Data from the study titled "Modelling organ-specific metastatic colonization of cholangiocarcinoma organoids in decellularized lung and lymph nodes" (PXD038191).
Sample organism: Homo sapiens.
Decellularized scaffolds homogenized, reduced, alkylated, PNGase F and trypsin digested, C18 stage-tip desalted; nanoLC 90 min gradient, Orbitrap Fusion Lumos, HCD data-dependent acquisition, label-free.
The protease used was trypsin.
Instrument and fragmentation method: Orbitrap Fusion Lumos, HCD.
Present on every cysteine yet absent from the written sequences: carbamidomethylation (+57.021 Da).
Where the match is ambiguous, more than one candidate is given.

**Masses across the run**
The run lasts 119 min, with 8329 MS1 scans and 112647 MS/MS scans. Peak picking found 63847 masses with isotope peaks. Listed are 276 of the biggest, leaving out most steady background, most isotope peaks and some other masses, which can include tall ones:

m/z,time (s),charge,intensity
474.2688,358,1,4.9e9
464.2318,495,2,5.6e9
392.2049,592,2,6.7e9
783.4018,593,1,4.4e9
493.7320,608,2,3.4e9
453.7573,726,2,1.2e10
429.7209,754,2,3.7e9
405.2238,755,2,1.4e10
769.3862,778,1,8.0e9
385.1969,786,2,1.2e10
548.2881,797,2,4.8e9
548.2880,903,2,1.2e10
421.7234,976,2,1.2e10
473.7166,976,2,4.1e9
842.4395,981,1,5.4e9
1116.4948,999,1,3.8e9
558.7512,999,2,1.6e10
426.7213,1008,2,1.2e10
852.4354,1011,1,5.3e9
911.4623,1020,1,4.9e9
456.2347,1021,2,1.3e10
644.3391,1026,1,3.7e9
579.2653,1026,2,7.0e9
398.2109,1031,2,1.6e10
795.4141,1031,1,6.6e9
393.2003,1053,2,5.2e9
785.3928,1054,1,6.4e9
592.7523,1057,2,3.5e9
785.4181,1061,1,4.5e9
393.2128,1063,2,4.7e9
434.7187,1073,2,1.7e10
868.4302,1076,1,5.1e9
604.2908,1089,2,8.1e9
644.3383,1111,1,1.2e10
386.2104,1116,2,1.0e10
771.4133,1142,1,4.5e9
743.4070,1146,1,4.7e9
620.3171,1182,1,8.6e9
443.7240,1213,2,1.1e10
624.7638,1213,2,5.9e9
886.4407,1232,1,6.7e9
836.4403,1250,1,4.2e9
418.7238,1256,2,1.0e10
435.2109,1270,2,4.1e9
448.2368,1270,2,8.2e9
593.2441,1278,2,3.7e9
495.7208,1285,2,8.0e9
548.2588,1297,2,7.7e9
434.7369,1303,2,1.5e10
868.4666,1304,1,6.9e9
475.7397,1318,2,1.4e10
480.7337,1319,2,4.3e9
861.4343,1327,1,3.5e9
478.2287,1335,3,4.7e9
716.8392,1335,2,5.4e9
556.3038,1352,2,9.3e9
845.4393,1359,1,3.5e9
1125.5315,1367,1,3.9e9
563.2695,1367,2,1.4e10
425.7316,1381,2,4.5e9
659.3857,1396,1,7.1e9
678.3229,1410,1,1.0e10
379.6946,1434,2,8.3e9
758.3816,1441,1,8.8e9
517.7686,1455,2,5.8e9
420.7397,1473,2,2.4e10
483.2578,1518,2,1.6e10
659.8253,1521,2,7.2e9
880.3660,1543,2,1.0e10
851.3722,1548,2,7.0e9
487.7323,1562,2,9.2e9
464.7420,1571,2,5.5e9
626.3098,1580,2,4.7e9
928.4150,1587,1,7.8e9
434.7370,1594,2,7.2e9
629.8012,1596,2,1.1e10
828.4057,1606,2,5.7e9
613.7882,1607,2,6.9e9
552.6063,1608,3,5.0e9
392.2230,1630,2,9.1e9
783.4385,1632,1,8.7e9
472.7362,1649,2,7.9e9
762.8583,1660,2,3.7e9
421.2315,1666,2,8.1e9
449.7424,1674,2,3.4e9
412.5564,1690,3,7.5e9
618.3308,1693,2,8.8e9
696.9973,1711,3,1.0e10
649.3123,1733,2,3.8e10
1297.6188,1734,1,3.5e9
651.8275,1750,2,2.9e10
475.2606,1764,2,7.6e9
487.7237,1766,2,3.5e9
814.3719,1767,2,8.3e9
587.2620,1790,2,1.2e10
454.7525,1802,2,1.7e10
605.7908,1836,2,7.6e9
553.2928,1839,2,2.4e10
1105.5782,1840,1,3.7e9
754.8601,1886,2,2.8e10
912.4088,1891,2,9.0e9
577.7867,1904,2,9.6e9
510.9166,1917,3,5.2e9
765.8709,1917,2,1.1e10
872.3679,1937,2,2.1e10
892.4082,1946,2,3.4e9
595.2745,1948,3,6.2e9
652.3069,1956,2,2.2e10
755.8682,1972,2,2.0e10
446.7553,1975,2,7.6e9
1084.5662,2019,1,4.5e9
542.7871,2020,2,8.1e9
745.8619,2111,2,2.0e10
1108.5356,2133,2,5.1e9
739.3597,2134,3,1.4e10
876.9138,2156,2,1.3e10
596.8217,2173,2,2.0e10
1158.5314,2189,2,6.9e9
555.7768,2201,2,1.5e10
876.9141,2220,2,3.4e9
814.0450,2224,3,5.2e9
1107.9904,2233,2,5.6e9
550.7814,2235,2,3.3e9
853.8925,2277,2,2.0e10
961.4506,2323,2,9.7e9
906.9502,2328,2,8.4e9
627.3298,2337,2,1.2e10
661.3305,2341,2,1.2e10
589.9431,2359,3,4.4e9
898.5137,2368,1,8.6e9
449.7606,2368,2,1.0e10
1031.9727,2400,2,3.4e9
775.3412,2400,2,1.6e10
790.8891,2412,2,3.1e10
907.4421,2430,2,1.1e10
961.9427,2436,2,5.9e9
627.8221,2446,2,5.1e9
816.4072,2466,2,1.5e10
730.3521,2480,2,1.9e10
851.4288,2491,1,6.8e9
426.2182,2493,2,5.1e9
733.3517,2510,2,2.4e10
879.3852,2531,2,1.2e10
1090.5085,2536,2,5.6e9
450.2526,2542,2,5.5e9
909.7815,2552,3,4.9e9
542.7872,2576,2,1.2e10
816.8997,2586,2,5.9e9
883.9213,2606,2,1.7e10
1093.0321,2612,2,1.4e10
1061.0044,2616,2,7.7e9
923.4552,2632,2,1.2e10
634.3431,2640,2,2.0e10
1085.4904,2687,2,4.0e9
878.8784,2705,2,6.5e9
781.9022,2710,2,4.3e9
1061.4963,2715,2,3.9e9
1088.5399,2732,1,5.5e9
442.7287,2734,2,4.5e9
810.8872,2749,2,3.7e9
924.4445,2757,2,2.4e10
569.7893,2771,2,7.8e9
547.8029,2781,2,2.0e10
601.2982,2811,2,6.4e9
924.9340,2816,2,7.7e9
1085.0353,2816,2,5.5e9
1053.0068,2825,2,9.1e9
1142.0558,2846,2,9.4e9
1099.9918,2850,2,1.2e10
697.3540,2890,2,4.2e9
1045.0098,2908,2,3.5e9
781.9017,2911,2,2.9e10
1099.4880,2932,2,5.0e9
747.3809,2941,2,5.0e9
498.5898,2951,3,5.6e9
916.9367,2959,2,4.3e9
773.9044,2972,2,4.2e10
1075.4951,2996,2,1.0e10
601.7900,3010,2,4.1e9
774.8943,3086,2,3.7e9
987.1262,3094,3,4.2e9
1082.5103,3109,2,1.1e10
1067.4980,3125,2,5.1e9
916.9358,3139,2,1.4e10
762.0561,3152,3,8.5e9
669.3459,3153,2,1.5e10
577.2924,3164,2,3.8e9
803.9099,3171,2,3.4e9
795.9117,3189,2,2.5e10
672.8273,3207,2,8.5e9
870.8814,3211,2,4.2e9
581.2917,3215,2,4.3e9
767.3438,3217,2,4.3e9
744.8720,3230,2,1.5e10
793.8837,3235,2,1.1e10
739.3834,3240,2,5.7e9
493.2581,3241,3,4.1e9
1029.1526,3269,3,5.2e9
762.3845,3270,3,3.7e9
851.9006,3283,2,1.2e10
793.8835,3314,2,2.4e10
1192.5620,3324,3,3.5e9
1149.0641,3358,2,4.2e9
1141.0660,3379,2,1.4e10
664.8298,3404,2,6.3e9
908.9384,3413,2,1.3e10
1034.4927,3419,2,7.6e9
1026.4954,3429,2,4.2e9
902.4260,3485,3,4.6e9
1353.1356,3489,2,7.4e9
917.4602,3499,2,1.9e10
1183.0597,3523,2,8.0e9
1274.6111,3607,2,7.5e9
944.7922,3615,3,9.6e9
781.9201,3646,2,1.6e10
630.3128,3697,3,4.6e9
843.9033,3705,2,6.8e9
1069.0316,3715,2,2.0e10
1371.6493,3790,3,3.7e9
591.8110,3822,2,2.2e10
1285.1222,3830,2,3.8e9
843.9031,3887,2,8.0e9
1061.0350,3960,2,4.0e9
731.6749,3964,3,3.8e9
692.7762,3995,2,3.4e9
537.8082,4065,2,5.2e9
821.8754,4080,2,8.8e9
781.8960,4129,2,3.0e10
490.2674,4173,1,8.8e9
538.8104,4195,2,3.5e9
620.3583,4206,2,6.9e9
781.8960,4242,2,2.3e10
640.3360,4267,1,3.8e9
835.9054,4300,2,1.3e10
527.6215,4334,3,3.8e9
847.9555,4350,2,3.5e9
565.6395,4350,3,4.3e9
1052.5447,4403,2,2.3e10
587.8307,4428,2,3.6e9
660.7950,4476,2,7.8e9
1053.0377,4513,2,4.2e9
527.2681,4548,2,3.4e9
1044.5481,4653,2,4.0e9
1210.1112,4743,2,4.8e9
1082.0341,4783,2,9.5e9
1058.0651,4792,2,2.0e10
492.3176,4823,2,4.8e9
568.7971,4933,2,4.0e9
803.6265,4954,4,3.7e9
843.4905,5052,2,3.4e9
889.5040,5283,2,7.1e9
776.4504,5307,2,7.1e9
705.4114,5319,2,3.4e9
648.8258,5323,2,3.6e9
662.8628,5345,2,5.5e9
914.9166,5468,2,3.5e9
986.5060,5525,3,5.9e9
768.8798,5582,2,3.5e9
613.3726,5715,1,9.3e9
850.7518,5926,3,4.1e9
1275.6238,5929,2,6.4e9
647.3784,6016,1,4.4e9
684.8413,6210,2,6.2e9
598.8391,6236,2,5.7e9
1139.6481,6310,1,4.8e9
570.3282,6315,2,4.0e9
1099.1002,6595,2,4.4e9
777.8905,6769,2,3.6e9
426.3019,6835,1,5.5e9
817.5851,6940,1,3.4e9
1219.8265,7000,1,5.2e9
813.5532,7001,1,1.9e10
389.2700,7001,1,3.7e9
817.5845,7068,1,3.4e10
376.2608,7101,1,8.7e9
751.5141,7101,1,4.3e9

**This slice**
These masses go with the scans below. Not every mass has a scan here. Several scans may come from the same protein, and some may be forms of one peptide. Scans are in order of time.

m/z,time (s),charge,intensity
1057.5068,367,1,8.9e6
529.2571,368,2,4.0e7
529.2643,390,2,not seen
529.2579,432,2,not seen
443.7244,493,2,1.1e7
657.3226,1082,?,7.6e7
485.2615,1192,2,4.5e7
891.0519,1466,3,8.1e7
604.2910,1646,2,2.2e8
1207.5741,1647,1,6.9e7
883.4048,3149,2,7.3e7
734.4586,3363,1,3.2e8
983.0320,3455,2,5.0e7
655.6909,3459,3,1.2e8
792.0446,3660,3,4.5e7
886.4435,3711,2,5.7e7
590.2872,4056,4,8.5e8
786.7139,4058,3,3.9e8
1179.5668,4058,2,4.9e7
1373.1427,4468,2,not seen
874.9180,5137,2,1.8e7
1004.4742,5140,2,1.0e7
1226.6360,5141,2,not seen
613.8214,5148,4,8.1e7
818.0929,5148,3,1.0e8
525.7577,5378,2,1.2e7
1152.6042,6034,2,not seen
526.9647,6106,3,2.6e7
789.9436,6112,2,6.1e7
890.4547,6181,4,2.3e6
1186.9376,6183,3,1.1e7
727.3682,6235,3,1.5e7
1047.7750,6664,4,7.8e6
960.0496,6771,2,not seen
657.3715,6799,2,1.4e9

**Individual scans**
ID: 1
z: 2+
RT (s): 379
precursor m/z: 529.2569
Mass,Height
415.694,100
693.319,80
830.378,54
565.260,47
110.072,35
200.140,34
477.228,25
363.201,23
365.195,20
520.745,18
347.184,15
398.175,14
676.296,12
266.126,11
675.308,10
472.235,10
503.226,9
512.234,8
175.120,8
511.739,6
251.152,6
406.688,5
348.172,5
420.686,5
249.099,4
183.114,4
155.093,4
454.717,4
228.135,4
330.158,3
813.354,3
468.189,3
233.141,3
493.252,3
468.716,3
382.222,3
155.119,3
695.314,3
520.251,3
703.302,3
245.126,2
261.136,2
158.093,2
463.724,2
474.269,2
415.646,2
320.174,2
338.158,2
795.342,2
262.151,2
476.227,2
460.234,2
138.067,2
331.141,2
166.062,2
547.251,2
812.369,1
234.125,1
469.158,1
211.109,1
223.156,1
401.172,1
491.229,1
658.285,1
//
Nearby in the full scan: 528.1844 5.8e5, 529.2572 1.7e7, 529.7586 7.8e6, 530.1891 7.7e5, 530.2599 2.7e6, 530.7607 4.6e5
Likeliest peptide: NLHQSN[Deamidated]TSR (very high, 99%)
Ions assigned: {"y7(2+)": 415.694, "y6": 693.319, "y7": 830.378, "y5": 565.260, "imm(H)": 110.072, "a2": 200.140, "y3": 363.201, "b3": 365.195, "precursor-NH3(2+)": 520.745, "b3-H2O": 347.184, "y6-NH3": 676.296, "int. HQ": 266.126, "y6-H2O": 675.308, "y8(2+)": 472.235, "y1": 175.120, "int. LH": 251.152, "y7-H2O(2+)": 406.688, "b3-NH3": 348.172, "b2": 228.135, "y7-NH3": 813.354, "int. HQSN[Deamidated]": 468.189, "b4": 493.252, "b6": 695.314, "precursor-H2O(2+)": 520.251, "y2-NH3": 245.126, "y1-NH3": 158.093, "y8-NH3(2+)": 463.724, "y6-H2O(2+)": 338.158, "y2": 262.151, "b4-NH3": 476.227, "y5-H2O": 547.251, "y7-H2O": 812.369, "b2-NH3": 211.109, "int. LH-CO": 223.156}

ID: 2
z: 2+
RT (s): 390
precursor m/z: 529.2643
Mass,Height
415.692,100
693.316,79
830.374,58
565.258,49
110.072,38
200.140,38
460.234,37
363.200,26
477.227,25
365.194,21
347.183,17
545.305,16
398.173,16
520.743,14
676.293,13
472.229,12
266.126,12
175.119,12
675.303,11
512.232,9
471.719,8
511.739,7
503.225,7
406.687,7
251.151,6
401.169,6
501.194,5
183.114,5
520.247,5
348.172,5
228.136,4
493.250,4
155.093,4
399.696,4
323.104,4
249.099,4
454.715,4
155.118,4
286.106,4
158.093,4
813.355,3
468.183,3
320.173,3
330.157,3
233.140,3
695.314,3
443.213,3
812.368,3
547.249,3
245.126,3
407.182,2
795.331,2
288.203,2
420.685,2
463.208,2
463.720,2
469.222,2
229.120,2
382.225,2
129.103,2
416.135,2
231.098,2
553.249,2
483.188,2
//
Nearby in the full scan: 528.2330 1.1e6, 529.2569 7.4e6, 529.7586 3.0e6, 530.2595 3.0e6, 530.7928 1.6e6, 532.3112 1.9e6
The same precursor as scan 1 and at about the same time. The peaks in common include that scan's b6, y1, y3, y5, y6, y7, y7(2+) and y8(2+).
Likeliest peptide: NLHQSN[Deamidated]TSR (high, 90%)
Ions assigned: {"y7(2+)": 415.692, "y6": 693.316, "y7": 830.374, "y5": 565.258, "imm(H)": 110.072, "a2": 200.140, "y3": 363.200, "b3": 365.194, "b3-H2O": 347.183, "precursor-NH3(2+)": 520.743, "y6-NH3": 676.293, "y8(2+)": 472.229, "int. HQ": 266.126, "y1": 175.119, "y6-H2O": 675.303, "y7-H2O(2+)": 406.687, "int. LH": 251.151, "precursor-H2O(2+)": 520.247, "b3-NH3": 348.172, "b2": 228.136, "b4": 493.250, "y1-NH3": 158.093, "y7-NH3": 813.355, "int. HQSN[Deamidated]": 468.183, "b6": 695.314, "y7-H2O": 812.368, "y5-H2O": 547.249, "y2-NH3": 245.126, "y7-NH3(2+)": 407.182, "y8-NH3(2+)": 463.720}

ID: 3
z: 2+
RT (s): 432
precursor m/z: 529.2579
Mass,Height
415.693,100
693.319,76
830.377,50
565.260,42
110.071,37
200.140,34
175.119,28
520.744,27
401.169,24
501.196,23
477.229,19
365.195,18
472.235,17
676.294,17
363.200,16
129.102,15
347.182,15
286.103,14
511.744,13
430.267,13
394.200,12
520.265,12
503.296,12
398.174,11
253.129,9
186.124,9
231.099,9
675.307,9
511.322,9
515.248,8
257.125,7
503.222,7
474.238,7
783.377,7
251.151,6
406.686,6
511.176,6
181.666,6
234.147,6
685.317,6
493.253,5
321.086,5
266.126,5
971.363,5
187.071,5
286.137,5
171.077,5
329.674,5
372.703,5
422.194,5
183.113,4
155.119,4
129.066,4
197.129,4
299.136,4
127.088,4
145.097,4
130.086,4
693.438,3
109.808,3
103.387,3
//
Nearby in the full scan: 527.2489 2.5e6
The same precursor as scan 1. Recurring here: scan 1's b4, y1, y3, y5, y6, y7, y7(2+) and y8(2+).
Likeliest peptide: NLHQSN[Deamidated]TSR (very high, 98%)
Ions assigned: {"y7(2+)": 415.693, "y6": 693.319, "y7": 830.377, "y5": 565.260, "imm(H)": 110.071, "a2": 200.140, "y1": 175.119, "precursor-NH3(2+)": 520.744, "b3": 365.195, "y8(2+)": 472.235, "y6-NH3": 676.294, "y3": 363.200, "b3-H2O": 347.182, "y6-H2O": 675.307, "int. LH": 251.151, "y7-H2O(2+)": 406.686, "b4": 493.253, "int. HQ": 266.126}

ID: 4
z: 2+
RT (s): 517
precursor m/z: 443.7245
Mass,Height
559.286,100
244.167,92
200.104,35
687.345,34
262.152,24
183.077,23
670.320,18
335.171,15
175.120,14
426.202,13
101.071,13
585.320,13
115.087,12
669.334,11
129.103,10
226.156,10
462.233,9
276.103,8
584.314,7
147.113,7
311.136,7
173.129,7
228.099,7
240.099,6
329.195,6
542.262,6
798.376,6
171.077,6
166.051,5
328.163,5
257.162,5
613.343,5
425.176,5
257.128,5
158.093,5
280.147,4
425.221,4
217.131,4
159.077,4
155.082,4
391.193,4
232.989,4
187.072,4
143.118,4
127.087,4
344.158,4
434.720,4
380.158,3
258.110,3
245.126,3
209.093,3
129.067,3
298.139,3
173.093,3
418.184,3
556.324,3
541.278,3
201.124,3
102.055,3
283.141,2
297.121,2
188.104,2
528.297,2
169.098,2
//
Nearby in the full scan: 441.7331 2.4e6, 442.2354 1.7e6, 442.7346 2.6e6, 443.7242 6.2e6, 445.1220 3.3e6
Likeliest peptide: AQQPAESR (very high, 99%)
Ions assigned: {"y5": 559.286, "b2": 200.104, "y6": 687.345, "y2": 262.152, "b2-NH3": 183.077, "y6-NH3": 670.320, "y6-H2O(2+)": 335.171, "y1": 175.120, "int. QPAE": 426.202, "imm(Q)": 101.071, "y6-H2O": 669.334, "y4": 462.233, "b3-NH3": 311.136, "y5-NH3": 542.262, "y7-NH3": 798.376, "b3": 328.163, "int. QQ": 257.128, "y1-NH3": 158.093, "y5(2+)": 280.147, "b4": 425.221, "y3": 391.193, "precursor-H2O(2+)": 434.720, "y2-NH3": 245.126, "int. PAE": 298.139, "y5-H2O": 541.278, "imm(E)": 102.055, "int. PA": 169.098}

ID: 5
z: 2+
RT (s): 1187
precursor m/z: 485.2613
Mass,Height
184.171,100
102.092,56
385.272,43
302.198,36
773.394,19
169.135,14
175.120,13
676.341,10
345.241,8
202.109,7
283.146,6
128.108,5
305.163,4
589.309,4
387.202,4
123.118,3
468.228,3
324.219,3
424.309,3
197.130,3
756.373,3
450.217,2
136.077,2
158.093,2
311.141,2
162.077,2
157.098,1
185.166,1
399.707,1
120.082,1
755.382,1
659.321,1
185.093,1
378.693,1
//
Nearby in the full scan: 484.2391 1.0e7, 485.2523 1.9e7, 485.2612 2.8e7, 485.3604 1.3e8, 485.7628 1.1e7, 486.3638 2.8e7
Likeliest peptide: PVPSGTQQR (very high, 99%)
Ions assigned: {"y7": 773.394, "a2": 169.135, "y1": 175.120, "y6": 676.341, "y5": 589.309, "y7(2+)": 387.202, "b2": 197.130, "y7-NH3": 756.373, "y1-NH3": 158.093, "y7-H2O": 755.382, "y6-NH3": 659.321}

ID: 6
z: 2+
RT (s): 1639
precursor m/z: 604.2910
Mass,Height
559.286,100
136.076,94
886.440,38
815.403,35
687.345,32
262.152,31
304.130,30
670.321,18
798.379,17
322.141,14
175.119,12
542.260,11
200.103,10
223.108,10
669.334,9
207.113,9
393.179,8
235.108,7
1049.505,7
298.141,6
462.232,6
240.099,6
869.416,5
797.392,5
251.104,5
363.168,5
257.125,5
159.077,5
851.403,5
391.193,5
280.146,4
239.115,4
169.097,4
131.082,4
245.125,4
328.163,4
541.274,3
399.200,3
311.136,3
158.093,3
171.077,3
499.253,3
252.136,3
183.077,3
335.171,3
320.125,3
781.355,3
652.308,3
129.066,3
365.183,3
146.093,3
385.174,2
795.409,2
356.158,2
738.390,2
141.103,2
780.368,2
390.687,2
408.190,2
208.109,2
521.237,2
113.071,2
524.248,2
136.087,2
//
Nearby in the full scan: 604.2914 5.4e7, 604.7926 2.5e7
Compared with scan 4, this peptide measures about 321.13 Da heavier. The peaks in common include scan 4's y1, y2, y3, y4, y5, y5(2+) and y6. Shifted by that mass: that scan's b2 to 521.237 (b5 here).
Likeliest peptide: ASYAQQPAESR (very high, 99%)
Ions assigned: {"y5": 559.286, "imm(Y)": 136.076, "y8": 886.440, "y7": 815.403, "y6": 687.345, "y2": 262.152, "b3-H2O": 304.130, "y6-NH3": 670.321, "y7-NH3": 798.379, "b3": 322.141, "y1": 175.119, "y5-NH3": 542.260, "int. AQ": 200.103, "int. SY-CO": 223.108, "y6-H2O": 669.334, "int. YA-CO": 207.113, "b4": 393.179, "int. YA": 235.108, "y9": 1049.505, "int. PAE": 298.141, "y4": 462.232, "y8-NH3": 869.416, "y7-H2O": 797.392, "int. SY": 251.104, "int. YAQ": 363.168, "int. QQ": 257.125, "b2": 159.077, "y3": 391.193, "y5(2+)": 280.146, "int. PA": 169.097, "a2": 131.082, "y2-NH3": 245.125, "int. AQQ": 328.163, "y5-H2O": 541.274, "y7-H2O(2+)": 399.200, "y1-NH3": 158.093, "y6-H2O(2+)": 335.171, "a4": 365.183, "int. PAES": 385.174, "int. PA-CO": 141.103, "b5": 521.237}

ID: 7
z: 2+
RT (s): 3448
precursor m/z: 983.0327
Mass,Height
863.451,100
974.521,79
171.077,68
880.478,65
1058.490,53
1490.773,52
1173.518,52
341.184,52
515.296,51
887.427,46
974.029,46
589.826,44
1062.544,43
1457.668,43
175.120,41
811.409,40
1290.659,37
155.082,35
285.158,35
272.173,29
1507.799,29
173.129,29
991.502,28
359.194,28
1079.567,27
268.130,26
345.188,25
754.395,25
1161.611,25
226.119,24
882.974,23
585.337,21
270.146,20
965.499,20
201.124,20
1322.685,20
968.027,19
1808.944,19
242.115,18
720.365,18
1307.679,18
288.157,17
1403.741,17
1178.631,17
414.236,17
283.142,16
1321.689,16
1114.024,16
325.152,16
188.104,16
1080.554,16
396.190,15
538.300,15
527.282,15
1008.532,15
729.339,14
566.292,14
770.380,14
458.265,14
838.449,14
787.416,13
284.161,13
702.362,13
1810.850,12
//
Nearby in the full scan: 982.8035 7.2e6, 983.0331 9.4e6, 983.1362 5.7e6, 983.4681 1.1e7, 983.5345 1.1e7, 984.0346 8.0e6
Likeliest peptide: SISAVSLEVAQPGPSNRPR (very high, 99%)
Ions assigned: {"y8-NH3": 863.451, "precursor-NH3(2+)": 974.521, "y8": 880.478, "y14-NH3": 1490.773, "b4-H2O": 341.184, "precursor-H2O(2+)": 974.029, "y11(2+)": 589.826, "y10-NH3": 1062.544, "y1": 175.120, "y12-NH3": 1290.659, "int. PG": 155.082, "y2": 272.173, "y14": 1507.799, "a2": 173.129, "y9-NH3": 991.502, "b4": 359.194, "y10": 1079.567, "y14(2+)": 754.395, "y11-NH3": 1161.611, "int. QP": 226.119, "y17(2+)": 882.974, "b3-H2O": 270.146, "b2": 201.124, "int. GPS": 242.115, "y12": 1307.679, "b3": 288.157, "y13-NH3": 1403.741, "y11": 1178.631, "int. QPG": 283.142, "b6-H2O": 527.282, "y9": 1008.532, "b5": 458.265, "b17-H2O(2+)": 838.449, "b8": 787.416}

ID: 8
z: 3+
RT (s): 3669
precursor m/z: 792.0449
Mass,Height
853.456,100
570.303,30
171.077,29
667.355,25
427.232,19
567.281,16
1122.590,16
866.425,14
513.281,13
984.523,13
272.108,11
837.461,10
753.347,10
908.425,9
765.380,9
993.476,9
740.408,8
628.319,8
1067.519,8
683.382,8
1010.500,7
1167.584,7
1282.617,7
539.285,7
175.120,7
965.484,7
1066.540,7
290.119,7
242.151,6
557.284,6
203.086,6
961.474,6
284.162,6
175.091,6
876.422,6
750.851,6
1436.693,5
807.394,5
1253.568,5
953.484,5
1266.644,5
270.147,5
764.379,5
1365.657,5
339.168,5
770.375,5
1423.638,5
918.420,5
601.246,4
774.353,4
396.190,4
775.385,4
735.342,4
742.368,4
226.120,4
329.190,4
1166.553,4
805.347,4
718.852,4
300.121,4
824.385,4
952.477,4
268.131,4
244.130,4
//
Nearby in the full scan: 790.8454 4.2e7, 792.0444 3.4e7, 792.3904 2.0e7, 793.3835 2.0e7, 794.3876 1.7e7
Likeliest peptide: MASVGLSDIAM[Oxidation]DTTVTHATSHGR (very high, 99%)
Ions assigned: {"y8": 866.425, "b3-H2O": 272.108, "y17(2+)": 908.425, "y7": 765.380, "y19(2+)": 993.476, "y6": 628.319, "y11": 1167.584, "y12": 1282.617, "y1": 175.120, "y10": 1066.540, "b3": 290.119, "y5": 557.284, "b2": 203.086, "y19-CH4SO(2+)": 961.474, "a2": 175.091, "y17-CH4SO(2+)": 876.422, "y14(2+)": 750.851, "y14-CH4SO": 1436.693, "y15(2+)": 807.394, "y13-CH4SO": 1365.657, "int. SVG-H2O": 226.120, "y14-CH4SO(2+)": 718.852, "int. SVG": 244.130}

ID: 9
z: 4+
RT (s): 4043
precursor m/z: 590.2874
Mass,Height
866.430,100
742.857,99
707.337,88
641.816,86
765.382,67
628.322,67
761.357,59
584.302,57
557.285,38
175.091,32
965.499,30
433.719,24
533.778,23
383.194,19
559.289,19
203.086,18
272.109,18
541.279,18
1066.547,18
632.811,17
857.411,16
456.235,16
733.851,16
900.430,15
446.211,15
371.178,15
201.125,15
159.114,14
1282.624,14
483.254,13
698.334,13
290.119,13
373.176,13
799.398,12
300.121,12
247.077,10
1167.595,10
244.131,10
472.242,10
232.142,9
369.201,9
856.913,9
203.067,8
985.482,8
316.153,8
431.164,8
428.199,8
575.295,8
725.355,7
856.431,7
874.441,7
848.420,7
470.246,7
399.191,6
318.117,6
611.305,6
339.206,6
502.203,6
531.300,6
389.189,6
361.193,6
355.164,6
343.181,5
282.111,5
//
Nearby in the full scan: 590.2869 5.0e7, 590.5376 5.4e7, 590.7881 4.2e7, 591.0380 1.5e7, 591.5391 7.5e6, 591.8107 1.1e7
Relative to scan 8, this peptide measures about 15.99 Da lighter. The peaks in common include scan 8's b3, y5, y6, y7, y8, y10, y11 and y12. Moved by the same mass, divided by the ion's charge: scan 8's y14(2+) to 742.857, y15(2+) to 799.398, y17(2+) to 900.430, y19(2+) to 985.482.
Likeliest peptide: MASVGLSDIAMDTTVTHATSHGR (very high, 99%)
Ions assigned: {"y8": 866.430, "y14(2+)": 742.857, "y13(2+)": 707.337, "y12(2+)": 641.816, "y7": 765.382, "y6": 628.322, "b8": 761.357, "y11(2+)": 584.302, "y5": 557.285, "a2": 175.091, "y9": 965.499, "y8(2+)": 433.719, "y10(2+)": 533.778, "y7(2+)": 383.194, "b2": 203.086, "b3-H2O": 272.109, "b6-H2O": 541.279, "y10": 1066.547, "y12-H2O(2+)": 632.811, "y16(2+) isotope": 857.411, "y4": 456.235, "y14-H2O(2+)": 733.851, "y17(2+)": 900.430, "b5": 446.211, "b4-H2O": 371.178, "int. LS": 201.125, "y12": 1282.624, "y9(2+)": 483.254, "y13-H2O(2+)": 698.334, "b3": 290.119, "int. GLSD": 373.176, "y15(2+)": 799.398, "int. MD": 247.077, "y11": 1167.595, "int. SVG": 244.131, "y2": 232.142, "y3": 369.201, "y16(2+)": 856.913, "int. SD": 203.067, "y19(2+)": 985.482, "int. LSD": 316.153, "b5-H2O": 428.199, "y11-H2O(2+)": 575.295, "b9-H2O": 856.431, "b9": 874.441, "y8-H2O": 848.420, "int. AMD": 318.117, "b4": 389.189, "a4": 361.193}

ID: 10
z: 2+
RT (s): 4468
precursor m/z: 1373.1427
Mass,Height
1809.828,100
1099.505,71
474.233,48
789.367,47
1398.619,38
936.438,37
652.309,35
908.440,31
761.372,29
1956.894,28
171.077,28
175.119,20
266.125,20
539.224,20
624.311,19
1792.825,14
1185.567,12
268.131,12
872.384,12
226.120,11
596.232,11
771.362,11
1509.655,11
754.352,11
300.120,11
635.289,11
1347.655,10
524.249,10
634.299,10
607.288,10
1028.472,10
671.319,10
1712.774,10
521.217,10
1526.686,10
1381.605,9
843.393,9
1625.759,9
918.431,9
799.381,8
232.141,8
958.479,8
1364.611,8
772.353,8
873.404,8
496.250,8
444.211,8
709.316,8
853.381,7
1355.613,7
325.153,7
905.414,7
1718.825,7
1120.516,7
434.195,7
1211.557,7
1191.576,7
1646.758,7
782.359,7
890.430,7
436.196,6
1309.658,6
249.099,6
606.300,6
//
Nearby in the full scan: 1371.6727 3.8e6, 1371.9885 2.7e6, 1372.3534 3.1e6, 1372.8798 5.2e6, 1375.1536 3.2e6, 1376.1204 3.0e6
Likeliest peptide: HQGSELHFPSVQPSDAGVYICTCR (high, 90%)
Ions assigned: {"y16": 1809.828, "y9": 1099.505, "b7": 789.367, "y12": 1398.619, "b8": 936.438, "b6": 652.309, "a8": 908.440, "a7": 761.372, "y17": 1956.894, "y1": 175.119, "b2": 266.125, "b5": 539.224, "a6": 624.311, "y16-NH3": 1792.825, "y6": 872.384, "int. QP": 226.120, "y4": 596.232, "b7-H2O": 771.362, "y13-NH3": 1509.655, "int. PSD": 300.120, "b6-NH3": 635.289, "b12": 1347.655, "b6-H2O": 634.299, "y8": 1028.472, "y15": 1712.774, "b5-H2O": 521.217, "y13": 1526.686, "y12-NH3": 1381.605, "y14": 1625.759, "b8-H2O": 918.431, "precursor-NH3(2+)": 1364.611, "y5": 709.316, "y16(2+)": 905.414, "b10": 1120.516, "b15": 1646.758, "y3": 436.196, "b2-NH3": 249.099}

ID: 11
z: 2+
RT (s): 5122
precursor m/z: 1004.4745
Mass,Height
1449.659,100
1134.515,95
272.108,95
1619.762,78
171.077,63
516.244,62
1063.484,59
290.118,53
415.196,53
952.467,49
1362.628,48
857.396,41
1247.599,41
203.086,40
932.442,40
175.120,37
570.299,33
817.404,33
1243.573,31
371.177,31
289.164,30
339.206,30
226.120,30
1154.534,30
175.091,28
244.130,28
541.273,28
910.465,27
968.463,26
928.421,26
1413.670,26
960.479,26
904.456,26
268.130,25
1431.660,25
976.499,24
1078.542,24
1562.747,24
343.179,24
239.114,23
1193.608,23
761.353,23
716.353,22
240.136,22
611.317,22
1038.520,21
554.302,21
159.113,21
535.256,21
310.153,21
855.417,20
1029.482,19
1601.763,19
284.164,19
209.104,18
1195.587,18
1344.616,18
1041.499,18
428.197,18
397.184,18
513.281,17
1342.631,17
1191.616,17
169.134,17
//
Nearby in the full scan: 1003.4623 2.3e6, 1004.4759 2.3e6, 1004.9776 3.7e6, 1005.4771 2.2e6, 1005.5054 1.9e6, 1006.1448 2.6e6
Relative to scan 9, the neutral mass is about 350.19 Da lighter. Recurring here: scan 9's b2, b3 and b8. Moved by the same mass: scan 9's y7 to 415.196 (y4 here), y8 to 516.244 (y5 here), y11 to 817.404 (y8 here), y12 to 932.442 (y9 here).
Likeliest peptide: MASVGLSDIAMDTTVTHATS (very high, 99%)
Ions assigned: {"y14": 1449.659, "y11": 1134.515, "b3-H2O": 272.108, "y16": 1619.762, "y5": 516.244, "y10": 1063.484, "b3": 290.118, "y4": 415.196, "y13": 1362.628, "y12": 1247.599, "b2": 203.086, "y9": 932.442, "y8": 817.404, "b4-H2O": 371.177, "int. SVG-H2O": 226.120, "a2": 175.091, "int. SVG": 244.130, "y14-H2O": 1431.660, "y15": 1562.747, "int. TH": 239.114, "b8": 761.353, "int. THA": 310.153, "y16-H2O": 1601.763, "int. HA": 209.104, "y13-H2O": 1344.616, "b5-H2O": 428.197, "y4-H2O": 397.184}

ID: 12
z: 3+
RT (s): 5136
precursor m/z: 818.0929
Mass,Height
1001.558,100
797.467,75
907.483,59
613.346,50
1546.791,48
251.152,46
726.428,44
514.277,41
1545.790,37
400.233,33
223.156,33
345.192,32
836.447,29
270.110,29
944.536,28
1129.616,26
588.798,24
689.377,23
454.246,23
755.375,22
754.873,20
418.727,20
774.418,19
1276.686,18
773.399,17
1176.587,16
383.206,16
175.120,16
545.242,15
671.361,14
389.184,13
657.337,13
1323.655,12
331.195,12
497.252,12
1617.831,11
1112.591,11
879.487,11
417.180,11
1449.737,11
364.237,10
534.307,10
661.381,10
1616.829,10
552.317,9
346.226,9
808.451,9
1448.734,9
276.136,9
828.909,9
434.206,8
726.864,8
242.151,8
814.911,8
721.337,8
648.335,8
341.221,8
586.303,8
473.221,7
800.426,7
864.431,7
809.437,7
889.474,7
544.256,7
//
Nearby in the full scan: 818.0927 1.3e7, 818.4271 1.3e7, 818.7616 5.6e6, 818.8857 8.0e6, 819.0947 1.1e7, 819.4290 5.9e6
Likeliest peptide: HLISTHFAPGDFQGFALVNPQR (very high, 99%)
Ions assigned: {"y9": 1001.558, "y7": 797.467, "b8": 907.483, "y5": 613.346, "y14 isotope": 1546.791, "b2": 251.152, "y6": 726.428, "y4": 514.277, "y14": 1545.790, "y3": 400.233, "a2": 223.156, "b6(2+)": 345.192, "b7": 836.447, "int. PGD": 270.110, "y8": 944.536, "y10": 1129.616, "b11(2+)": 588.798, "b6": 689.377, "b8(2+)": 454.246, "b14(2+) isotope": 755.375, "b14(2+)": 754.873, "b7(2+)": 418.727, "y11": 1276.686, "y14(2+)": 773.399, "b11": 1176.587, "y3-NH3": 383.206, "y1": 175.120, "int. PGDFQ": 545.242, "b6-H2O": 671.361, "b12": 1323.655, "y4-NH3": 497.252, "y15 isotope": 1617.831, "y10-NH3": 1112.591, "a8": 879.487, "int. PGDF": 417.180, "y13 isotope": 1449.737, "b3": 364.237, "b5-H2O": 534.307, "a6": 661.381, "y15": 1616.829, "b5": 552.317, "b3-H2O": 346.226, "a7": 808.451, "y13": 1448.734, "int. FQ": 276.136, "int. STHF": 473.221, "b8-H2O": 889.474}

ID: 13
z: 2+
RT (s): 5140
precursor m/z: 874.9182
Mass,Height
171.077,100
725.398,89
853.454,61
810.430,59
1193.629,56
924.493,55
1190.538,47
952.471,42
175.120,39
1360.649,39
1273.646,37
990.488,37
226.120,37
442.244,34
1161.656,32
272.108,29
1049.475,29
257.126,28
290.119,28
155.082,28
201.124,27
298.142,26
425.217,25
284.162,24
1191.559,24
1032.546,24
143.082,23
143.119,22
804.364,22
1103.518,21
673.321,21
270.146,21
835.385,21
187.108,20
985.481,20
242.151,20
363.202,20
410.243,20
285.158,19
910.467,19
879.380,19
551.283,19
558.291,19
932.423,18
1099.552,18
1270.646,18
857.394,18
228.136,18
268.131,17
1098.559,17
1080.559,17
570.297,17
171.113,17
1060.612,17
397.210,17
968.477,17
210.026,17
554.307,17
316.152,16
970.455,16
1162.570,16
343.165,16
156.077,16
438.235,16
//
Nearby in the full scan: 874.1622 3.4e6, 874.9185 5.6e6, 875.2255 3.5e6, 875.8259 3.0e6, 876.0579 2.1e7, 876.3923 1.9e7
Against scan 11, this peptide measures about 259.11 Da lighter. Recurring here: scan 11's b3. Moved by the same mass: that scan's y5 to 257.126 (y2 here), y8 to 558.291 (y5 here), y9 to 673.321 (y6 here), y10 to 804.364 (y7 here), y13 to 1103.518 (y10 here).
Likeliest peptide: MASVGLSDIAMDTTVTH (very high, 99%)
Ions assigned: {"y11": 1190.538, "y13": 1360.649, "b3-H2O": 272.108, "y2": 257.126, "b3": 290.119, "b12": 1191.559, "y7": 804.364, "y10": 1103.518, "y6": 673.321, "y5": 558.291, "y8-H2O": 857.394, "y1": 156.077}

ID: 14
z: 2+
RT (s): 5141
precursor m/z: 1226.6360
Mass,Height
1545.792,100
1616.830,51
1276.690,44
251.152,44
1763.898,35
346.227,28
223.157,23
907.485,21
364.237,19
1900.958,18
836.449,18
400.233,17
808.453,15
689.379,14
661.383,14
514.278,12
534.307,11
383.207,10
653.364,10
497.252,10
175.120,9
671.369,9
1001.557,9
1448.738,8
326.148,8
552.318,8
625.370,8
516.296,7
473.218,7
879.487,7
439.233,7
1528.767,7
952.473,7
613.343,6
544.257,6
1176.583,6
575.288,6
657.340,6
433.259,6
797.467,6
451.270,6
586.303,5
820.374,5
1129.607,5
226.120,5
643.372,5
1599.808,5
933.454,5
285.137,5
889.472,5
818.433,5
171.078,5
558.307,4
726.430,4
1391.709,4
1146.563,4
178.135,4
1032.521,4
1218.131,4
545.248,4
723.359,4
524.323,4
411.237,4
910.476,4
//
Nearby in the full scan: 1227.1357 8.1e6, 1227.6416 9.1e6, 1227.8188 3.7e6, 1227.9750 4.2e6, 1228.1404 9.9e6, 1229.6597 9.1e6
The same neutral mass as scan 12, at another charge and at about the same time. Recurring here: scan 12's y5, y6, y7, y9, y11, y13, y14 and y15.
Likeliest peptide: HLISTHFAPGDFQGFALVNPQR (very high, 99%)
Ions assigned: {"y14": 1545.792, "y15": 1616.830, "y11": 1276.690, "b2": 251.152, "y16": 1763.898, "b3-H2O": 346.227, "a2": 223.157, "b8": 907.485, "b3": 364.237, "y17": 1900.958, "b7": 836.449, "y3": 400.233, "a7": 808.453, "b6": 689.379, "a6": 661.383, "y4": 514.278, "b5-H2O": 534.307, "y3-NH3": 383.207, "y4-NH3": 497.252, "y1": 175.120, "b6-H2O": 671.369, "y9": 1001.557, "y13": 1448.738, "int. STH": 326.148, "b5": 552.318, "int. STHF": 473.218, "a8": 879.487, "int. ISTH": 439.233, "y14-NH3": 1528.767, "y5": 613.343, "b11": 1176.583, "b4-H2O": 433.259, "y7": 797.467, "b4": 451.270, "int. PQ": 226.120, "y15-NH3": 1599.808, "int. HF": 285.137, "b8-H2O": 889.472, "b7-H2O": 818.433, "y6": 726.430, "y12": 1391.709, "precursor-NH3(2+)": 1218.131, "a5": 524.323}

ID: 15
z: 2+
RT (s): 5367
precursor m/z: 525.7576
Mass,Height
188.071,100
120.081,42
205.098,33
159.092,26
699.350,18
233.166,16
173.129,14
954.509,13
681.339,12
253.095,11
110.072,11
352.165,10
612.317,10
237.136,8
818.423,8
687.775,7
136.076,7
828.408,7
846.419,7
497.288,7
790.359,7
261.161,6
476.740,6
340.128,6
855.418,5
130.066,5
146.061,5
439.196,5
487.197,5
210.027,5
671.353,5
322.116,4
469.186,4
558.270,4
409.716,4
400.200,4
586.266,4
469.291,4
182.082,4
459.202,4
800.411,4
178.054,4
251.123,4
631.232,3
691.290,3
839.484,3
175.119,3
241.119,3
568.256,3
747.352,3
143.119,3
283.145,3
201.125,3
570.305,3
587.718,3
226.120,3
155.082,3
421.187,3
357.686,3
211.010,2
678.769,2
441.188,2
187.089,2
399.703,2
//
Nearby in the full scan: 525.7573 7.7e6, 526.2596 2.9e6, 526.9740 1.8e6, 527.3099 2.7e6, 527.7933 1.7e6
Likeliest peptide: FLVHDSFW (very high, 99%)
Ions assigned: {"imm(F)": 120.081, "y1": 205.098, "imm(W)": 159.092, "b6": 699.350, "a2": 233.166, "b6-H2O": 681.339, "int. HD": 253.095, "imm(H)": 110.072, "y2": 352.165, "b5": 612.317, "int. VH": 237.136, "a7": 818.423, "b7-H2O": 828.408, "b7": 846.419, "b4": 497.288, "y6": 790.359, "b2": 261.161, "int. HDS": 340.128, "y3": 439.196, "int. HDSF": 487.197, "a6": 671.353, "int. HDS-H2O": 322.116, "y5": 691.290, "y3-H2O": 421.187, "y1-H2O": 187.089}

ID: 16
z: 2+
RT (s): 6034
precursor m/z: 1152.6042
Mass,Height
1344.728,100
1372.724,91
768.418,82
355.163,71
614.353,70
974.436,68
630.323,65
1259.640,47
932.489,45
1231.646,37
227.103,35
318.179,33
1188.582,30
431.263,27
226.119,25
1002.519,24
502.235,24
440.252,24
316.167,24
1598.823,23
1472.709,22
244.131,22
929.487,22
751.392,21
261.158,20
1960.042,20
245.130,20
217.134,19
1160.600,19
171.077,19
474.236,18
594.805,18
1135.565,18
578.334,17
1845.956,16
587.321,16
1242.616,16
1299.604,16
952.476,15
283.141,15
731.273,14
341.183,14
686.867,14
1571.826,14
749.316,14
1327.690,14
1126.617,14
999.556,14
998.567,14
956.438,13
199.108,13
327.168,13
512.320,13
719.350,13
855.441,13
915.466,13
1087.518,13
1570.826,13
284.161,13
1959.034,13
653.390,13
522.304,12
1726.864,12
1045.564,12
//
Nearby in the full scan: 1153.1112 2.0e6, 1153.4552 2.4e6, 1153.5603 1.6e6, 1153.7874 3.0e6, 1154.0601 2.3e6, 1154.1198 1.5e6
Likeliest peptide: RFLVHDSFWALPEQFLGNK (very high, 99%)
Ions assigned: {"a11": 1344.728, "b11": 1372.724, "b6": 768.418, "int. PEQ": 355.163, "b10(2+)": 630.323, "b10": 1259.640, "y8": 932.489, "a10": 1231.646, "int. PE": 227.103, "y3": 318.179, "y4": 431.263, "b8": 1002.519, "int. PEQF": 502.235, "b13": 1598.823, "y2-NH3": 244.131, "b6-NH3": 751.392, "y2": 261.158, "b9(2+)": 594.805, "y5": 578.334, "b10-NH3": 1242.616, "b11(2+)": 686.867, "a13 isotope": 1571.826, "int. PE-CO": 199.108, "y8-NH3": 915.466, "a13": 1570.826, "b5": 653.390, "b14": 1726.864, "y9": 1045.564}

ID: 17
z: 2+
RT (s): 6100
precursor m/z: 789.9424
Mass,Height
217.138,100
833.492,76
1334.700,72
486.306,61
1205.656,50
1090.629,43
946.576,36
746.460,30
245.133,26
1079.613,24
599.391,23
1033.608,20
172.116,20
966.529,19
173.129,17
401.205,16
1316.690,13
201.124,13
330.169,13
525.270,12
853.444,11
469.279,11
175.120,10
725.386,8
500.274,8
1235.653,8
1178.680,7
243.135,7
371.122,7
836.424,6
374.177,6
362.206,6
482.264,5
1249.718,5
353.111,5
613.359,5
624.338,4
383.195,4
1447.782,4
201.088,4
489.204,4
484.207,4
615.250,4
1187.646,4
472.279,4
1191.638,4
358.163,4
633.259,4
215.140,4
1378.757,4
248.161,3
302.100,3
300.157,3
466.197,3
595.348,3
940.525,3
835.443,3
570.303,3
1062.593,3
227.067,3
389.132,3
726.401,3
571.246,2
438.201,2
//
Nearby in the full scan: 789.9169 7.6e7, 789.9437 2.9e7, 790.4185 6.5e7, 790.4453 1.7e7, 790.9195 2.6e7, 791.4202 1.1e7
Likeliest peptide: SLEAVLIQTVYNTK (very high, 99%)
Ions assigned: {"y9": 1079.613, "y8": 966.529, "a2": 173.129, "b4": 401.205, "b2": 201.124, "b3": 330.169, "y4": 525.270, "y7": 853.444, "y6": 725.386, "b5": 500.274, "y10": 1178.680, "y7-NH3": 836.424, "y3": 362.206, "b5-H2O": 482.264, "y11": 1249.718, "b6": 613.359, "y5": 624.338, "b4-H2O": 383.195, "a5": 472.279, "y12": 1378.757, "y2": 248.161, "int. EAV": 300.157, "b6-H2O": 595.348, "y7-H2O": 835.443, "y9-NH3": 1062.593}

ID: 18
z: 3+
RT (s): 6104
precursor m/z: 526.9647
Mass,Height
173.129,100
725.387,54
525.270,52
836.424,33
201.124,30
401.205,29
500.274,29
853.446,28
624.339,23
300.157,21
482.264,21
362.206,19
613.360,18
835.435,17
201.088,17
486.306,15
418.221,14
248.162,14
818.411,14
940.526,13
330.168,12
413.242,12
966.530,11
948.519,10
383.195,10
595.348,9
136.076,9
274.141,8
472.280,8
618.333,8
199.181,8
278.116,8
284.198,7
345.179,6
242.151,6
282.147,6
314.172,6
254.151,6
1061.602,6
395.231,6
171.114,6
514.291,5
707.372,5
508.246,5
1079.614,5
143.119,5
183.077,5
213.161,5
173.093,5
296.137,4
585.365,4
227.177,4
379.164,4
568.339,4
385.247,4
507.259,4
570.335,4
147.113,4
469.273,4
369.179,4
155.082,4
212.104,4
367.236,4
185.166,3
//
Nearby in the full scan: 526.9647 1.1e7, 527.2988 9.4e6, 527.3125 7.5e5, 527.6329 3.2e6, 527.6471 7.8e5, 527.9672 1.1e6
Same neutral mass as scan 17, at another charge and at about the same time. The peaks in common include that scan's y2, y3, y4, y5, y6, y7, y8 and y9.
Likeliest peptide: SLEAVLIQTVYNTK (very high, 99%)
Ions assigned: {"a2": 173.129, "y6": 725.387, "y4": 525.270, "y7-NH3": 836.424, "b2": 201.124, "b4": 401.205, "b5": 500.274, "y7": 853.446, "y5": 624.339, "int. EAV": 300.157, "b5-H2O": 482.264, "y3": 362.206, "b6": 613.360, "y7-H2O": 835.435, "int. EA": 201.088, "y7-H2O(2+)": 418.221, "y2": 248.162, "b3": 330.168, "int. LEAV": 413.242, "y8": 966.530, "y8-H2O": 948.519, "b4-H2O": 383.195, "b6-H2O": 595.348, "imm(Y)": 136.076, "a5": 472.280, "int. LI-CO": 199.181, "int. YN": 278.116, "int. AVL": 284.198, "y3-NH3": 345.179, "int. IQ": 242.151, "int. EAV-H2O": 282.147, "int. LEA": 314.172, "y9-H2O": 1061.602, "int. AV": 171.114, "y6-H2O": 707.372, "y4-NH3": 508.246, "y9": 1079.614, "int. AV-CO": 143.119, "int. EA-H2O": 183.077, "int. VL": 213.161, "y3-NH3(2+)": 173.093, "a6": 585.365, "int. LI": 227.177, "int. YNT": 379.164, "y4-H2O": 507.259, "y1": 147.113, "int. VL-CO": 185.166}

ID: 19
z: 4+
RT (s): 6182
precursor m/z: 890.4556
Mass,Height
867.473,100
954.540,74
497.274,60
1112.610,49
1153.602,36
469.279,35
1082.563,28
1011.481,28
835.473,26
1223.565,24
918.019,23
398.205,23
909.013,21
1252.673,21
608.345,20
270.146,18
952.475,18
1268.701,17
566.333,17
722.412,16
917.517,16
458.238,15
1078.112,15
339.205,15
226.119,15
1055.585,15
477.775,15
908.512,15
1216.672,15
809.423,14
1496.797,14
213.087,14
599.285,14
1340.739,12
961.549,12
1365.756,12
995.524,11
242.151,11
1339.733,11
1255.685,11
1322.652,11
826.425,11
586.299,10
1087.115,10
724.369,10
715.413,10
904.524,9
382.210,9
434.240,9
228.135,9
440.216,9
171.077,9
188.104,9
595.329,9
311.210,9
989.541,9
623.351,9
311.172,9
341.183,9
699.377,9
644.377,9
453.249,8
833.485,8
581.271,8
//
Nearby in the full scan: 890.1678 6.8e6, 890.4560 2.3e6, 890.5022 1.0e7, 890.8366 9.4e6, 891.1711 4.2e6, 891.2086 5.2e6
Likeliest peptide: TAGPQGSPLSDPDVQITGNNIMLVASQPALQGPER (high, 90%)
Ions assigned: {"y8": 867.473, "y11": 1153.602, "y10": 1082.563, "b11": 1011.481, "b13": 1223.565, "y12": 1252.673, "y4": 458.238, "int. AGP": 226.119, "b9": 809.423, "y14": 1496.797, "b7": 599.285, "y13": 1365.756, "y9": 995.524, "y5": 586.299, "y8(2+)": 434.240, "int. PDVQ": 440.216, "y6": 699.377, "b7-H2O": 581.271}

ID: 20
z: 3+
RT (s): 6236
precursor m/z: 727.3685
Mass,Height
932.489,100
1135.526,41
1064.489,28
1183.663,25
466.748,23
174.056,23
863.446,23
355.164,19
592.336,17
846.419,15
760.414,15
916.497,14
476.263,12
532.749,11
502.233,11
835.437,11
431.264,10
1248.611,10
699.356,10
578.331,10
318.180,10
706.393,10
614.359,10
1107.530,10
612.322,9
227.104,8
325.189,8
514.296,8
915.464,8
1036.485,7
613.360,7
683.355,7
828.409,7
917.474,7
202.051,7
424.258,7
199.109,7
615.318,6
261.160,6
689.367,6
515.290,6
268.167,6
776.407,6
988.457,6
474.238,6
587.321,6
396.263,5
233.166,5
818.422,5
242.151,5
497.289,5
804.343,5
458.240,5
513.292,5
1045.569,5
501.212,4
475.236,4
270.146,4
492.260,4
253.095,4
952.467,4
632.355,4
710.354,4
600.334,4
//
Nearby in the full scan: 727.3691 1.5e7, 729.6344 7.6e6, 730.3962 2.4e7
Against scan 16, this peptide measures about 124.11 Da lighter. Recurring here: that scan's y3, y4, y5, y8 and y9. Moved by the same mass, divided by the ion's charge: scan 16's b9(2+) to 532.749 (b8(2+) here), b10 to 1135.526 (b9 here), b11 to 1248.611 (b10 here).
Likeliest peptide: FLVHDSFW[Dioxidation]ALPEQFLGNK (high, 90%)
Ions assigned: {"y8": 932.489, "b9": 1135.526, "b8": 1064.489, "y8(2+)": 466.748, "int. PEQ": 355.164, "b7": 846.419, "b8(2+)": 532.749, "int. PEQF": 502.233, "y7": 835.437, "y4": 431.264, "b10": 1248.611, "b6": 699.356, "y5": 578.331, "y3": 318.180, "y6": 706.393, "a9": 1107.530, "b5": 612.322, "int. PE": 227.104, "y8-NH3": 915.464, "b7-H2O": 828.409, "int. PE-CO": 199.109, "int. PEQFL": 615.318, "b2": 261.160, "y6-NH3": 689.367, "a2": 233.166, "a7": 818.422, "b4": 497.289, "y8-NH3(2+)": 458.240, "y9": 1045.569, "int. HD": 253.095}

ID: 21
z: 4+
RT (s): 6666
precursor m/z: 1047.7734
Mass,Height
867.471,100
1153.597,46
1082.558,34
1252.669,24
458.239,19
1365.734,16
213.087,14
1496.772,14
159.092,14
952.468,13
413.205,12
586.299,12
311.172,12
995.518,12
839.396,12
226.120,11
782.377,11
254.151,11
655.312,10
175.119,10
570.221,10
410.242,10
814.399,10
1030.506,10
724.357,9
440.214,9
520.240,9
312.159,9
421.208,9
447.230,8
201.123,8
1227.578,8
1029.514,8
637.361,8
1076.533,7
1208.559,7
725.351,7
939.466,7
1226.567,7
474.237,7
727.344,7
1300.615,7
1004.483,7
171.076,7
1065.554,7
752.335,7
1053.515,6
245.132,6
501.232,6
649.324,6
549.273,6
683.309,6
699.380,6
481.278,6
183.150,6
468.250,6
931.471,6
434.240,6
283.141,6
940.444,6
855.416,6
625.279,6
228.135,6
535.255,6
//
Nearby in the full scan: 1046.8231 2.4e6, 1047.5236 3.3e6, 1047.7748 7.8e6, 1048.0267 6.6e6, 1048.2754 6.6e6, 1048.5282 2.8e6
Likeliest peptide: YTLSYTAGPQGSPLSDPDVQITGN[Deamidated]NIMLVASQPALQGPER isolated at M+1 (moderate, 65%) / YTLSYTAGPQGSPLSDPDVQ[Deamidated]ITGNNIMLVASQPALQGPER isolated at M+1 (very low, 15%) / anything else (very low, 20%)
Ions assigned, taking the likeliest candidate: {"y8": 867.471, "y11": 1153.597, "y10": 1082.558, "y12": 1252.669, "y4": 458.239, "y13": 1365.734, "int. DP": 213.087, "y14": 1496.772, "int. PLSD": 413.205, "y5": 586.299, "y9": 995.518, "b8-H2O": 839.396, "int. PQ": 226.120, "b7-H2O": 782.377, "y1": 175.119, "int. QPAL": 410.242, "int. PDVQ": 440.214, "b4-H2O": 447.230, "int. LS": 201.123, "b12 isotope": 1227.578, "b12-H2O": 1208.559, "y18-H2O(2+)": 939.466, "b12": 1226.567, "int. IM": 245.132, "y6": 699.380, "y8(2+)": 434.240, "int. GPQ": 283.141, "int. PLSDPD": 625.279, "int. VQ": 228.135}

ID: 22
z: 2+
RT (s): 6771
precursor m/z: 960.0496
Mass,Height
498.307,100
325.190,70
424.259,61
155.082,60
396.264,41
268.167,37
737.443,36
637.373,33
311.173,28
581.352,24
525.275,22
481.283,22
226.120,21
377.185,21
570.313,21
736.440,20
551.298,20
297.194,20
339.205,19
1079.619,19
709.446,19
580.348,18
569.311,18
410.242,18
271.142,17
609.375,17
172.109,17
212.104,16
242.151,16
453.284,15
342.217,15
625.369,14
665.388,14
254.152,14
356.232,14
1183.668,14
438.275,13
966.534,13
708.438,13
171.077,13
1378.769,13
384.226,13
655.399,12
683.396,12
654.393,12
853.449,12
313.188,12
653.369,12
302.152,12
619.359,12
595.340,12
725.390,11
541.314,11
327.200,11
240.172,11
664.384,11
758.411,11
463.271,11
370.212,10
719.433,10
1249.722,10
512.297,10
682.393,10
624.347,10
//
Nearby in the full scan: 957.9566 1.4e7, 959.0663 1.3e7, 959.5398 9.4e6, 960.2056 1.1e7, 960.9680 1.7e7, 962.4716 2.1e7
Against scan 18, this peptide measures about 340.21 Da heavier. The peaks in common include that scan's y4, y5, y6, y7, y8 and y9.
Likeliest peptide: VLQSLEAVLIQTVYNTK (high, 90%)
Ions assigned: {"y4": 525.275, "y9": 1079.619, "b4-H2O": 410.242, "y11(2+)": 625.369, "y8": 966.534, "y12": 1378.769, "y7": 853.449, "y6": 725.390, "y11": 1249.722, "y5": 624.347}

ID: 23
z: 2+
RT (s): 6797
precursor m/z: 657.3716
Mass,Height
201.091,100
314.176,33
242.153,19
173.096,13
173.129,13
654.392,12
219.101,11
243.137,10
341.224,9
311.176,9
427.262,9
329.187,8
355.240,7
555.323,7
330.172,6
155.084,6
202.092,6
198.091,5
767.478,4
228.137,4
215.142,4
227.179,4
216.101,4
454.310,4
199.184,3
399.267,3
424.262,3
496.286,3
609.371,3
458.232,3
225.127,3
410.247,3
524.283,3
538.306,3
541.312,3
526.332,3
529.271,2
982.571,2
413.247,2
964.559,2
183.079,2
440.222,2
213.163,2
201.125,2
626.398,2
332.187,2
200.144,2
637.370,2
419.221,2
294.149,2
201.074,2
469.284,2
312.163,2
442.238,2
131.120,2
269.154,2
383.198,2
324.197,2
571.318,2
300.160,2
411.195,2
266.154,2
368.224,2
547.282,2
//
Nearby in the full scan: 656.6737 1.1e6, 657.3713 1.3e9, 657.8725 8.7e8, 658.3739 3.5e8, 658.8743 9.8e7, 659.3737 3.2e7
Likeliest peptide: AELLQVLQSLEA (very high, 99%)
Ions assigned: {"b2": 201.091, "b3": 314.176, "int. LQ": 242.153, "a2": 173.096, "b6": 654.392, "y2": 219.101, "int. EL": 243.137, "int. LQV": 341.224, "int. LQS-H2O": 311.176, "b4": 427.262, "int. LQS": 329.187, "int. LLQ": 355.240, "b5": 555.323, "int. SLE": 330.172, "b2 isotope": 202.092, "int. QS-H2O": 198.091, "b7": 767.478, "int. QV": 228.137, "int. EL-CO": 215.142, "int. LL": 227.179, "int. QS": 216.101, "int. LLQV": 454.310, "int. LL-CO": 199.184, "a4": 399.267, "int. QSLE": 458.232, "int. EL-H2O": 225.127, "y5-H2O": 529.271, "b9": 982.571, "b9-H2O": 964.559, "b2-H2O": 183.079, "int. VL": 213.163, "int. SL": 201.125, "a6": 626.398, "y3": 332.187, "int. QV-CO": 200.144, "b6-NH3": 637.370, "y4": 419.221, "int. QVLQ": 469.284, "int. SLE-H2O": 312.163, "y5": 547.282}

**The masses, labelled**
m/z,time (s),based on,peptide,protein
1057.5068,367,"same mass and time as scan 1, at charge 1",NLHQSN[Deamidated]TSR,HSPG2
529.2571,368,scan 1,NLHQSN[Deamidated]TSR,HSPG2
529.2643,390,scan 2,NLHQSN[Deamidated]TSR,HSPG2
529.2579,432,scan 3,NLHQSN[Deamidated]TSR,HSPG2
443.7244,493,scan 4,AQQPAESR,HSPG2
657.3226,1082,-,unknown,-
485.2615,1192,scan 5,PVPSGTQQR,HSPG2
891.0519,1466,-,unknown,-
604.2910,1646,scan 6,ASYAQQPAESR,HSPG2
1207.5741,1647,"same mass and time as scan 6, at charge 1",ASYAQQPAESR,HSPG2
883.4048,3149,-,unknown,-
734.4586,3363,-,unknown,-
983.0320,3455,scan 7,SISAVSLEVAQPGPSNRPR,HSPG2
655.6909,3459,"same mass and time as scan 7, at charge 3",SISAVSLEVAQPGPSNRPR,HSPG2
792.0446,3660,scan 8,MASVGLSDIAM[Oxidation]DTTVTHATSHGR,HSPG2
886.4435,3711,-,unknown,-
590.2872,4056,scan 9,MASVGLSDIAMDTTVTHATSHGR,HSPG2
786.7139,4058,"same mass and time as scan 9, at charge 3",MASVGLSDIAMDTTVTHATSHGR,HSPG2
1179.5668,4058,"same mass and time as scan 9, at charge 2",MASVGLSDIAMDTTVTHATSHGR,HSPG2
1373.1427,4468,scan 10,HQGSELHFPSVQPSDAGVYICTCR,HSPG2
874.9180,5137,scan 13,MASVGLSDIAMDTTVTH,HSPG2
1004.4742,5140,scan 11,MASVGLSDIAMDTTVTHATS,HSPG2
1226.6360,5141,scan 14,HLISTHFAPGDFQGFALVNPQR,HSPG2
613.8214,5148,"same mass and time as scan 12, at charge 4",HLISTHFAPGDFQGFALVNPQR,HSPG2
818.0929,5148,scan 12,HLISTHFAPGDFQGFALVNPQR,HSPG2
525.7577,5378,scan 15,FLVHDSFW,HSPG2
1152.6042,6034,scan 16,RFLVHDSFWALPEQFLGNK,HSPG2
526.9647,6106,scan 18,SLEAVLIQTVYNTK,HSPG2
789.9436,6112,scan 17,SLEAVLIQTVYNTK,HSPG2
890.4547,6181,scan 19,TAGPQGSPLSDPDVQITGNNIMLVASQPALQGPER,HSPG2
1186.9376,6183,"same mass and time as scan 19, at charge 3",TAGPQGSPLSDPDVQITGNNIMLVASQPALQGPER,HSPG2
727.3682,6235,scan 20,FLVHDSFW[Dioxidation]ALPEQFLGNK,HSPG2
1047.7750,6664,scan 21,YTLSYTAGPQGSPLSDPDVQITGN[Deamidated]NIMLVASQPALQGPER isolated at M+1 (uncertain),"HSPG2, if the peptide is right"
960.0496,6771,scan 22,VLQSLEAVLIQTVYNTK,HSPG2
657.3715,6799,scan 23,AELLQVLQSLEA,HSPG2

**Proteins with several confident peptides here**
- Scans 1, 2, 3, 4, 5, 6, 7, 8, 9, 10, 11, 12, 13, 14, 15, 16, 17, 18, 19, 20, 22 and 23: 17 peptides of Basement membrane-specific heparan sulfate proteoglycan core protein (HSPG2, P98160). These scans cover residues 588-606, 680-724, 1091-1101, 1342-1363, 1422-1456, 1505-1523 and 1717-1758 of its 4391 residues. Scan 21 may belong here too.